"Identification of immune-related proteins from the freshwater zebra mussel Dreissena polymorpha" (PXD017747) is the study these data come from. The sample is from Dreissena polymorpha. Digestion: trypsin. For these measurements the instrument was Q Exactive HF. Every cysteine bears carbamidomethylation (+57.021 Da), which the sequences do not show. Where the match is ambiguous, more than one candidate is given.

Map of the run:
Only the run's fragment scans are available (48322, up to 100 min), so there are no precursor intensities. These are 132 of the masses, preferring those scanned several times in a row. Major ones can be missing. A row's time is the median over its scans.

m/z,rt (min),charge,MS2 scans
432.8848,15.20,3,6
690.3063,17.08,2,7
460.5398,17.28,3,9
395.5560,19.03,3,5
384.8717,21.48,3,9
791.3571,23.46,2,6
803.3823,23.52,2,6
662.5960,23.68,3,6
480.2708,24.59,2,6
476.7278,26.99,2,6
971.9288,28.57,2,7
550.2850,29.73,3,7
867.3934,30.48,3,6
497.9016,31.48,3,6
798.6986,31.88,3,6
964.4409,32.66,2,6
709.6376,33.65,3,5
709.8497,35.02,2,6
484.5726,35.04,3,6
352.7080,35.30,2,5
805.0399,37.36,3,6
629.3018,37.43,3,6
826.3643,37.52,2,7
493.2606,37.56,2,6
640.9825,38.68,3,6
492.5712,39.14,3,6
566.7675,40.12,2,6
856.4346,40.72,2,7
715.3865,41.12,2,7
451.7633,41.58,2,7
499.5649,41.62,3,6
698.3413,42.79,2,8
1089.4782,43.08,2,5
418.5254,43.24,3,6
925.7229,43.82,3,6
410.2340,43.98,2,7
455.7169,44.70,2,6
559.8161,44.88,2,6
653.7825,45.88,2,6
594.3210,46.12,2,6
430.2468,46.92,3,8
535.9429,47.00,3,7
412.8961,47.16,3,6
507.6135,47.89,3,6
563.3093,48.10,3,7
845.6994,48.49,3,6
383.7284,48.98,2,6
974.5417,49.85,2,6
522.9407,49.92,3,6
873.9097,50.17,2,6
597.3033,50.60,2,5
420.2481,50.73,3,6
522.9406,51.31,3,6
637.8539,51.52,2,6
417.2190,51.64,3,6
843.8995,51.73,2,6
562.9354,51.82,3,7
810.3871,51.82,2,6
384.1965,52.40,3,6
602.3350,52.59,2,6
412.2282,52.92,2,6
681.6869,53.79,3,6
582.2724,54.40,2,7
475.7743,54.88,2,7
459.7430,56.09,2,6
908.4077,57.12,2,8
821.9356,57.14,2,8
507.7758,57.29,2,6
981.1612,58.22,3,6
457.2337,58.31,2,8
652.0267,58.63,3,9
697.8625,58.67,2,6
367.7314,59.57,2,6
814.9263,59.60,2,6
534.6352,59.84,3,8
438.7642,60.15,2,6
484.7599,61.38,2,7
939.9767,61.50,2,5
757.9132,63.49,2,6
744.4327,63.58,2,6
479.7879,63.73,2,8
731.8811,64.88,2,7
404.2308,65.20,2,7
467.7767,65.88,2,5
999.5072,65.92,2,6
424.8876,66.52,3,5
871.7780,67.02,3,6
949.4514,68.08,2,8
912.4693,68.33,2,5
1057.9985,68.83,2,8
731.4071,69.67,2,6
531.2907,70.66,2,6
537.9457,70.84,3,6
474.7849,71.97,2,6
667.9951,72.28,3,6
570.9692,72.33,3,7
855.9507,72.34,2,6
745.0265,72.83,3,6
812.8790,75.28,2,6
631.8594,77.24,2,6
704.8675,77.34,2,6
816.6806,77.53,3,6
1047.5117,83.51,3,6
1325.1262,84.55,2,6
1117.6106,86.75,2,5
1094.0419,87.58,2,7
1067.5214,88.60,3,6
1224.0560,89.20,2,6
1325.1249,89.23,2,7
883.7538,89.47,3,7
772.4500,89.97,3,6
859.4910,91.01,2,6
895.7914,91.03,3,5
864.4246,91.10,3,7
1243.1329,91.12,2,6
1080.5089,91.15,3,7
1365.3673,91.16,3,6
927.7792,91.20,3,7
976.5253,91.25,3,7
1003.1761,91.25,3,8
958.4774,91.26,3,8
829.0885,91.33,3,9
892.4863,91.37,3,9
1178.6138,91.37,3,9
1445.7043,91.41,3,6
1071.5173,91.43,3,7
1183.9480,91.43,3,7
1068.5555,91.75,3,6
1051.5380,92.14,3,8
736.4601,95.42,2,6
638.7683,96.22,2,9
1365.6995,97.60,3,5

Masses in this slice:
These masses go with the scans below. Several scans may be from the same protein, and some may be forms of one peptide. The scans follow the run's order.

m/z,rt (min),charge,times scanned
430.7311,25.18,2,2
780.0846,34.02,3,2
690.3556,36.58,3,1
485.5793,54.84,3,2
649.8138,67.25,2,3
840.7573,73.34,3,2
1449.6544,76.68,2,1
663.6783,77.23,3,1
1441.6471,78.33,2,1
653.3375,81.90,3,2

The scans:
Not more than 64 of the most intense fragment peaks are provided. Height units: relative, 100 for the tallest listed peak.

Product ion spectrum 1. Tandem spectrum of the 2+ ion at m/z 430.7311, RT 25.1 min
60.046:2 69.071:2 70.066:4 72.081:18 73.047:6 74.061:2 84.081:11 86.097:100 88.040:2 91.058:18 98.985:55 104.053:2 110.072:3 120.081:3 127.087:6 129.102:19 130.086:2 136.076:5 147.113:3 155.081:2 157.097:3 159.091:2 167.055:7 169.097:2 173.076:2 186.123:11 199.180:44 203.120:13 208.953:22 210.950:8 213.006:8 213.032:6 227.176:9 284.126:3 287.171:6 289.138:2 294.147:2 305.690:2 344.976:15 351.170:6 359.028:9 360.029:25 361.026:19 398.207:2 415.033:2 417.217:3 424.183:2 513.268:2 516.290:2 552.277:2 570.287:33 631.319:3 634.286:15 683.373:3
Sequence: IIGPEGM[Oxidation]K
Posterior probability: 98%
From: Peroxidasin (DPMN_039541, A0A9D4CW58)
Assignments: [(147.113, "y1"), (294.147, "y2"), (351.170, "y3"), (289.138, "y5++"), (634.286, "y6"), (227.176, "b2"), (129.102, "y1-H2O"), (130.086, "y1-NH3"), (287.171, "y3-CH4SO"), (513.268, "y5-CH4SO"), (570.287, "y6-CH4SO"), (683.373, "y7-CH4SO"), (199.180, "a2"), (284.126, "int. GPE"), (70.066, "imm. P"), (84.081, "imm. K-NH3"), (86.097, "imm. L/I"), (104.053, "imm. M")]

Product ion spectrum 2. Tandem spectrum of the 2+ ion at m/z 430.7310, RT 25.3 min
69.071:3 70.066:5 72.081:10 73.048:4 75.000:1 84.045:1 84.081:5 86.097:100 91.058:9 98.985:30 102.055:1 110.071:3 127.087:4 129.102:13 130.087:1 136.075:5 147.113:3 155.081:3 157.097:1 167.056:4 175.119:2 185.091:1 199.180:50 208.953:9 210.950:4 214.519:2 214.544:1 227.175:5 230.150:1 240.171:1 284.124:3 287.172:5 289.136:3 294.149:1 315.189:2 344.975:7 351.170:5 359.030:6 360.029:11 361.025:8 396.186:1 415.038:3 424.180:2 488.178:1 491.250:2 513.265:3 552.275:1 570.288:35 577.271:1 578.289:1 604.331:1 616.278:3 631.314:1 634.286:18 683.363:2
Same precursor as scan 1 and at about the same time. Recurring here: scan 1's b2, y1, y2, y3, y5++ and y6.
Sequence: IIGPEGM[Oxidation]K
Posterior probability: 98%
From: Peroxidasin (DPMN_039541, A0A9D4CW58)
Assignments: [(147.113, "y1"), (294.149, "y2"), (351.170, "y3"), (577.271, "y5"), (289.136, "y5++"), (634.286, "y6"), (227.175, "b2"), (129.102, "y1-H2O"), (130.087, "y1-NH3"), (230.150, "y2-CH4SO"), (287.172, "y3-CH4SO"), (513.265, "y5-CH4SO"), (570.288, "y6-CH4SO"), (616.278, "y6-H2O"), (199.180, "a2"), (127.087, "int. GP-CO"), (155.081, "int. GP"), (284.124, "int. GPE"), (70.066, "imm. P"), (84.045, "imm. E-H2O"), (84.081, "imm. K-NH3"), (86.097, "imm. L/I"), (102.055, "imm. E")]

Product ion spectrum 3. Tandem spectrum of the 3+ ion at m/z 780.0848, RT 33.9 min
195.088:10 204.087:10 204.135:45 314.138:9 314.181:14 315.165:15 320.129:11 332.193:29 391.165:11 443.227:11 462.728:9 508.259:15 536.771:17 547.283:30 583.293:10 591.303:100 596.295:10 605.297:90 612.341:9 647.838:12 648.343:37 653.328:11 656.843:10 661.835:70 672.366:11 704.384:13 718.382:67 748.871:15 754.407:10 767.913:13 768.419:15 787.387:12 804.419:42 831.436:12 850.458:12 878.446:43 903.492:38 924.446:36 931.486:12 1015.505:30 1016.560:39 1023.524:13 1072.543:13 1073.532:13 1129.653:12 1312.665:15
Sequence: LRDLNHEHGHLLVGSLSQQGK
Posterior probability: 99%
From: Peroxidasin (DPMN_039541, A0A9D4CW58)
Assignments: [(204.135, "y2"), (332.193, "y3"), (547.283, "y5"), (804.419, "y8"), (903.492, "y9"), (1016.560, "y10"), (1129.653, "y11"), (612.341, "b5"), (878.446, "b7"), (1015.505, "b8"), (508.259, "b8++"), (1072.543, "b9"), (536.771, "b9++"), (605.297, "b10++"), (661.835, "b11++"), (718.382, "b12++"), (767.913, "b13++"), (314.181, "y3-H2O"), (315.165, "y3-NH3"), (443.227, "y4-NH3"), (787.387, "y8-NH3"), (596.295, "b10-H2O++"), (653.328, "b11-NH3++"), (831.436, "b15-NH3++"), (931.486, "b17-NH3++"), (195.088, "int. HG"), (768.419, "b13++ 13C")]

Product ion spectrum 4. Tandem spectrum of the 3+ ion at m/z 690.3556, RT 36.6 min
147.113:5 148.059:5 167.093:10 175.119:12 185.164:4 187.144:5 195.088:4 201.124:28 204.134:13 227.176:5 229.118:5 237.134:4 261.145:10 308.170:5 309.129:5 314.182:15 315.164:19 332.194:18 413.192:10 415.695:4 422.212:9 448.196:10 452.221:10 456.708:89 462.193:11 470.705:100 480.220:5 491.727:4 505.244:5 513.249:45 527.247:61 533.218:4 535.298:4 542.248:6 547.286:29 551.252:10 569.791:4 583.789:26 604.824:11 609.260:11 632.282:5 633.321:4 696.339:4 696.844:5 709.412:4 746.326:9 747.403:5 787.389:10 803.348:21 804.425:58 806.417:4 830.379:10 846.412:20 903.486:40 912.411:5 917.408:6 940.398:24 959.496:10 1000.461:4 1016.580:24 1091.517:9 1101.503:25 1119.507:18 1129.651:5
Relative to scan 3, the neutral mass is about 269.19 Da lighter. Recurring here: scan 3's y2, y3, y5, y8, y9, y10 and y11. Shifted by that mass, divided by the ion's charge: scan 3's b7 to 609.260 (b5 here), b8 to 746.326 (b6 here), b9 to 803.348 (b7 here), b10++ to 470.705 (b8++ here), b11++ to 527.247 (b9++ here).
Sequence: DLNHEHGHLLVGSLSQQGK
Posterior probability: 99%
From: Peroxidasin (DPMN_039541, A0A9D4CW58)
Assignments: [(147.113, "y1"), (204.134, "y2"), (332.194, "y3"), (547.286, "y5"), (747.403, "y7"), (804.425, "y8"), (903.486, "y9"), (1016.580, "y10"), (1129.651, "y11"), (229.118, "b2"), (480.220, "b4"), (609.260, "b5"), (746.326, "b6"), (803.348, "b7"), (940.398, "b8"), (470.705, "b8++"), (527.247, "b9++"), (583.789, "b10++"), (633.321, "b11++"), (314.182, "y3-H2O"), (787.389, "y8-NH3"), (462.193, "b8-NH3++"), (696.339, "b13-H2O++"), (696.844, "b13-NH3++"), (201.124, "a2"), (315.164, "a3"), (912.411, "a8"), (167.093, "int. HG-CO"), (195.088, "int. HG"), (227.176, "int. LL"), (308.170, "int. GHL")]

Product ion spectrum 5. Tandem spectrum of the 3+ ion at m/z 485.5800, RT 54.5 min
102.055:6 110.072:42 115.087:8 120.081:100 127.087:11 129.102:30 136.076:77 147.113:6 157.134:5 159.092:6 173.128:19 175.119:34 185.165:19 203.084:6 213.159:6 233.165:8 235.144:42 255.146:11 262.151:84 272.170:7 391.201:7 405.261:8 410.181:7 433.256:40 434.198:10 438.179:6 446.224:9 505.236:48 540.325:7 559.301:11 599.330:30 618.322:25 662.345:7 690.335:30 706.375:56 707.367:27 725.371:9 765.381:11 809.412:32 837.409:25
Sequence: RYIPCFLAGDSR
Posterior probability: 99%
From: Peroxidasin (DPMN_039541, A0A9D4CW58)
Assignments: [(175.119, "y1"), (262.151, "y2"), (434.198, "y4"), (505.236, "y5"), (618.322, "y6"), (433.256, "b3"), (690.335, "b5"), (837.409, "b6"), (405.261, "a3"), (662.345, "a5"), (809.412, "a6"), (120.081, "imm. F"), (136.076, "imm. Y")]

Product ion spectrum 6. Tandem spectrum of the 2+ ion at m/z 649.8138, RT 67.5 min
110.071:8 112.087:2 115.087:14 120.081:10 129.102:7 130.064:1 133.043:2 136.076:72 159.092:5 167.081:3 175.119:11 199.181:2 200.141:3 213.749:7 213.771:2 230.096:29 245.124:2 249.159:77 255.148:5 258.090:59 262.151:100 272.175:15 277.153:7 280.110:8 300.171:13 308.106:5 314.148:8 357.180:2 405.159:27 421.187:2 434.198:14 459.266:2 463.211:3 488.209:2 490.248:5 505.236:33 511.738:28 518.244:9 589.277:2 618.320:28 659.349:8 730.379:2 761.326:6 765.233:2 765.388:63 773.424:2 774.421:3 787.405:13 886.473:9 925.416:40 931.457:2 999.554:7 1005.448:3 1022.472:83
Relative to scan 5, the neutral mass is about 156.11 Da lighter. Shared peaks include that scan's y1, y2, y4, y5 and y6. Moved by the same mass: scan 5's b3 to 277.153 (b2 here).
Sequence: YIPCFLAGDSR
Posterior probability: 99%
From: Peroxidasin (DPMN_039541, A0A9D4CW58)
Assignments: [(175.119, "y1"), (262.151, "y2"), (434.198, "y4"), (505.236, "y5"), (618.320, "y6"), (765.388, "y7"), (925.416, "y8"), (463.211, "y8++"), (1022.472, "y9"), (511.738, "y9++"), (277.153, "b2"), (245.124, "y2-NH3"), (488.209, "y5-NH3"), (1005.448, "y9-NH3"), (249.159, "a2"), (230.096, "int. PC-CO"), (258.090, "int. PC"), (280.110, "int. CF-CO"), (308.106, "int. CF"), (405.159, "int. PCF"), (421.187, "int. CFL"), (518.244, "int. IPCF"), (589.277, "int. PCFLA"), (112.087, "imm. R-NH3"), (120.081, "imm. F"), (133.043, "imm. C(cam)"), (136.076, "imm. Y")]

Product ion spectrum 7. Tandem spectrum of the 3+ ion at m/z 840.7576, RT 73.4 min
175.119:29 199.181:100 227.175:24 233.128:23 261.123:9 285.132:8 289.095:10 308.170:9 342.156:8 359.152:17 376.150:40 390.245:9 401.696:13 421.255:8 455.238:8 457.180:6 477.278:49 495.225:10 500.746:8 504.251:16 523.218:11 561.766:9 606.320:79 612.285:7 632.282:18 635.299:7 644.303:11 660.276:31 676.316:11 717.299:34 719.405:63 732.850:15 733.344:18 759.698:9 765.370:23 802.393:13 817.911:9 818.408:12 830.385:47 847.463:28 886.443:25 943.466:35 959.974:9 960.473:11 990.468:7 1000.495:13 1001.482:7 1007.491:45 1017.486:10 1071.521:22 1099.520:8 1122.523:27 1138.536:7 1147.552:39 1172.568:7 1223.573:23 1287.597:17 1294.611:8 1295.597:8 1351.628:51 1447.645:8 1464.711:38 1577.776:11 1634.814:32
Sequence: LLPYDFHGILGATDCQIESSKR
Posterior probability: 99%
From: Peroxidasin (DPMN_039541, A0A9D4CW58)
Assignments: [(175.119, "y1"), (390.245, "y3"), (477.278, "y4"), (606.320, "y5"), (719.405, "y6"), (847.463, "y7"), (1007.491, "y8"), (504.251, "y8++"), (1122.523, "y9"), (561.766, "y9++"), (1223.573, "y10"), (612.285, "y10++"), (1294.611, "y11"), (1351.628, "y12"), (676.316, "y12++"), (1464.711, "y13"), (732.850, "y13++"), (1577.776, "y14"), (1634.814, "y15"), (817.911, "y15++"), (959.974, "y17++"), (1017.486, "y18++"), (1147.552, "y20++"), (765.370, "y20+++"), (227.175, "b2"), (886.443, "b7"), (943.466, "b8"), (990.468, "y8-NH3"), (1138.536, "y20-H2O++"), (199.181, "a2"), (233.128, "int. PY-CO"), (261.123, "int. PY"), (285.132, "int. FH"), (289.095, "int. CQ"), (308.170, "int. HGI"), (342.156, "int. FHG"), (376.150, "int. PYD"), (421.255, "int. HGIL"), (455.238, "int. FHGI"), (457.180, "int. DFHG"), (523.218, "int. PYDF"), (660.276, "int. PYDFH"), (717.299, "int. PYDFHG"), (818.408, "y15++ 13C"), (960.473, "y17++ 13C")]

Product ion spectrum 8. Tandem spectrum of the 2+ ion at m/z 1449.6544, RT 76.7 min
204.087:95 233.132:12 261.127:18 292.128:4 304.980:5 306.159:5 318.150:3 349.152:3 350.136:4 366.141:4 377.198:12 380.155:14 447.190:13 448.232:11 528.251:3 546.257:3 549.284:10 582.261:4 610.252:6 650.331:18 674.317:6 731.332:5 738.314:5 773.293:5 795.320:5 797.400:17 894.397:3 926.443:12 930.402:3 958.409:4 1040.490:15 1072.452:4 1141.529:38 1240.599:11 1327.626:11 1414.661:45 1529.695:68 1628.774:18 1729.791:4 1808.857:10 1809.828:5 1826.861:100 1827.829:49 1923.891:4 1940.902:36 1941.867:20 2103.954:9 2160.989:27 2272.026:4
Sequence: M[Oxidation]LGEYQGYNPTVDSSVTNEFTTAAMR
Posterior probability: 99%
From: Peroxidasin (DPMN_039541, A0A9D4CW58)
Assignments: [(306.159, "y2"), (377.198, "y3"), (448.232, "y4"), (549.284, "y5"), (650.331, "y6"), (797.400, "y7"), (926.443, "y8"), (1040.490, "y9"), (1141.529, "y10"), (1240.599, "y11"), (1327.626, "y12"), (1414.661, "y13"), (1529.695, "y14"), (1628.774, "y15"), (1729.791, "y16"), (1826.861, "y17"), (1940.902, "y18"), (2103.954, "y19"), (2160.989, "y20"), (261.127, "b2"), (318.150, "b3"), (447.190, "b4"), (610.252, "b5"), (738.314, "b6"), (795.320, "b7"), (958.409, "b8"), (1072.452, "b9"), (1808.857, "y17-H2O"), (1809.828, "y17-NH3"), (1923.891, "y18-NH3"), (2272.026, "y21-NH3"), (546.257, "b5-CH4SO"), (674.317, "b6-CH4SO"), (731.332, "b7-CH4SO"), (894.397, "b8-CH4SO"), (233.132, "a2"), (582.261, "a5"), (930.402, "a8"), (292.128, "int. YQ"), (349.152, "int. YQG"), (350.136, "int. GEY")]

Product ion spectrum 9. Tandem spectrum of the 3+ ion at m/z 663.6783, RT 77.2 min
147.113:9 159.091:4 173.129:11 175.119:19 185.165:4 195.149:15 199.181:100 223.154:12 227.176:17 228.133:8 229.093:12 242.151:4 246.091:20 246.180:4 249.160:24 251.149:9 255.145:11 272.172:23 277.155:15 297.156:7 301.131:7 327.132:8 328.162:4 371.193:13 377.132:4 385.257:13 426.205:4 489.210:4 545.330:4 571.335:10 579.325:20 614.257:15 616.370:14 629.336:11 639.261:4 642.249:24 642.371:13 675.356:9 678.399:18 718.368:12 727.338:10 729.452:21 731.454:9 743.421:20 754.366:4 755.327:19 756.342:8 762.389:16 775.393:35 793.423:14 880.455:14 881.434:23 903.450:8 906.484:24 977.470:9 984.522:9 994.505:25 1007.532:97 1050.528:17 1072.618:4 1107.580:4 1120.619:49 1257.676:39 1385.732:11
Sequence: IIGGMMQHITYTAWLPR as its M+1 isotope
Posterior probability: 99%
From: Peroxidasin (DPMN_039541, A0A9D4CW58)
Assignments: [(175.119, "y1"), (272.172, "y2"), (385.257, "y3"), (571.335, "y4"), (642.371, "y5"), (743.421, "y6"), (906.484, "y7"), (1007.532, "y8"), (1120.619, "y9"), (1257.676, "y10"), (629.336, "y10++"), (1385.732, "y11"), (881.434, "y15++"), (227.176, "b2"), (255.145, "y2-NH3"), (199.181, "a2"), (223.154, "int. HI-CO"), (228.133, "int. IGG"), (246.091, "int. GGM"), (251.149, "int. HI"), (377.132, "int. GGMM"), (159.091, "imm. W")]

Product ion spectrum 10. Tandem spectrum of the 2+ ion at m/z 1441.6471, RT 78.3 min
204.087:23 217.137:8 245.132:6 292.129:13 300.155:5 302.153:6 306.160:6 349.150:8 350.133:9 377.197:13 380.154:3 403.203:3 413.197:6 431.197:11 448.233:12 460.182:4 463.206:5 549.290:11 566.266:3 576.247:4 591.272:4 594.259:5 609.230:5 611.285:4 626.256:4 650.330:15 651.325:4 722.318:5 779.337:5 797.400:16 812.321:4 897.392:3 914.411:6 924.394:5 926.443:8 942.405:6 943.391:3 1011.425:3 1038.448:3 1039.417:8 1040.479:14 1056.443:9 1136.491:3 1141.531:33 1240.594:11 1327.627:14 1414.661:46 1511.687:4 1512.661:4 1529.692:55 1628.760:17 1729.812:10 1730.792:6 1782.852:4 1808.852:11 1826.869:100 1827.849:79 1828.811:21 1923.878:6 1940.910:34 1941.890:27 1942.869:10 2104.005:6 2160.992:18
Compared with scan 8, the neutral mass is about 16.01 Da lighter. The peaks in common include that scan's y12, y13, y14, y15, y16, y17, y18 and y20. Moved by the same mass: that scan's b8 to 942.405, b9 to 1056.443.
Sequence: MLGEYQGYNPTVDSSVTNEFTTAAMR
Posterior probability: 99%
From: Peroxidasin (DPMN_039541, A0A9D4CW58)
Assignments: [(306.160, "y2"), (377.197, "y3"), (448.233, "y4"), (549.290, "y5"), (650.330, "y6"), (797.400, "y7"), (926.443, "y8"), (1040.479, "y9"), (1141.531, "y10"), (1240.594, "y11"), (1327.627, "y12"), (1414.661, "y13"), (1529.692, "y14"), (1628.760, "y15"), (1729.812, "y16"), (1826.869, "y17"), (1940.910, "y18"), (2160.992, "y20"), (245.132, "b2"), (302.153, "b3"), (431.197, "b4"), (594.259, "b5"), (722.318, "b6"), (779.337, "b7"), (942.405, "b8"), (1056.443, "b9"), (1511.687, "y14-H2O"), (1512.661, "y14-NH3"), (1808.852, "y17-H2O"), (1923.878, "y18-NH3"), (576.247, "b5-H2O"), (924.394, "b8-H2O"), (1038.448, "b9-H2O"), (1039.417, "b9-NH3"), (217.137, "a2"), (403.203, "a4"), (566.266, "a5"), (914.411, "a8"), (292.129, "int. YQ"), (300.155, "int. LGE"), (349.150, "int. YQG"), (350.133, "int. GEY")]

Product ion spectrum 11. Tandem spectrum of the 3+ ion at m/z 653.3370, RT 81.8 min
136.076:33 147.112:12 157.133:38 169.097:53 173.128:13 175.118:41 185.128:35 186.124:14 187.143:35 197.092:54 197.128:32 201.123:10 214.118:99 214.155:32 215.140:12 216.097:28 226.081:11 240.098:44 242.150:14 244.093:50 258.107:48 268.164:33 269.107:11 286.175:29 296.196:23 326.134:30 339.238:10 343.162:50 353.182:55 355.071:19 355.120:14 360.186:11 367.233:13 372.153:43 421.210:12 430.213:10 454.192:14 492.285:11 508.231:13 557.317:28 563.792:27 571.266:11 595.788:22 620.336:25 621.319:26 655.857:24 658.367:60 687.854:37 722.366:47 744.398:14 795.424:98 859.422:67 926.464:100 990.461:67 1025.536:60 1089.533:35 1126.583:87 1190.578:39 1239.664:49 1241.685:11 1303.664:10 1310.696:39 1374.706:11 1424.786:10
Sequence: VNEQLALTVMHTLWM[Oxidation]R
Posterior probability: 99%
From: Peroxidasin (DPMN_039541, A0A9D4CW58)
Assignments: [(175.118, "y1"), (508.231, "y3"), (621.319, "y4"), (722.366, "y5"), (859.422, "y6"), (430.213, "y6++"), (990.461, "y7"), (1089.533, "y8"), (1190.578, "y9"), (595.788, "y9++"), (1303.664, "y10"), (1374.706, "y11"), (687.854, "y11++"), (744.398, "y12++"), (214.118, "b2"), (343.162, "b3"), (557.317, "y4-CH4SO"), (658.367, "y5-CH4SO"), (795.424, "y6-CH4SO"), (421.210, "y6-H2O++"), (926.464, "y7-CH4SO"), (1025.536, "y8-CH4SO"), (1126.583, "y9-CH4SO"), (563.792, "y9-CH4SO++"), (1239.664, "y10-CH4SO"), (1310.696, "y11-CH4SO"), (655.857, "y11-CH4SO++"), (197.092, "b2-NH3"), (326.134, "b3-NH3"), (454.192, "b4-NH3"), (186.124, "a2"), (268.164, "int. ALT-H2O"), (286.175, "int. ALT"), (372.153, "int. NEQ")]

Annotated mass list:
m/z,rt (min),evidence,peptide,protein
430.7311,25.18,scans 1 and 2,IIGPEGM[Oxidation]K,Peroxidasin (A0A9D4CW58)
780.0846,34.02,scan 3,LRDLNHEHGHLLVGSLSQQGK,Peroxidasin (A0A9D4CW58)
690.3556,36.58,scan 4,DLNHEHGHLLVGSLSQQGK,Peroxidasin (A0A9D4CW58)
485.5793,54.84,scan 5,RYIPCFLAGDSR,Peroxidasin (A0A9D4CW58)
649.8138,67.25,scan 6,YIPCFLAGDSR,Peroxidasin (A0A9D4CW58)
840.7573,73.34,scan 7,LLPYDFHGILGATDCQIESSKR,Peroxidasin (A0A9D4CW58)
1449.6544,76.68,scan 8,M[Oxidation]LGEYQGYNPTVDSSVTNEFTTAAMR,Peroxidasin (A0A9D4CW58)
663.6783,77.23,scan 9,IIGGMMQHITYTAWLPR as its M+1 isotope,Peroxidasin (A0A9D4CW58)
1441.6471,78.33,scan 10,MLGEYQGYNPTVDSSVTNEFTTAAMR,Peroxidasin (A0A9D4CW58)
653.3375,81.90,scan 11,VNEQLALTVMHTLWM[Oxidation]R,Peroxidasin (A0A9D4CW58)

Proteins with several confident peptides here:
- Scans 1, 2, 3, 4, 5, 6, 7, 8, 9, 10 and 11: 9 peptides of Peroxidasin (DPMN_039541, A0A9D4CW58). These scans cover residues 469-489, 491-539 and 567-617 of its 1017 residues.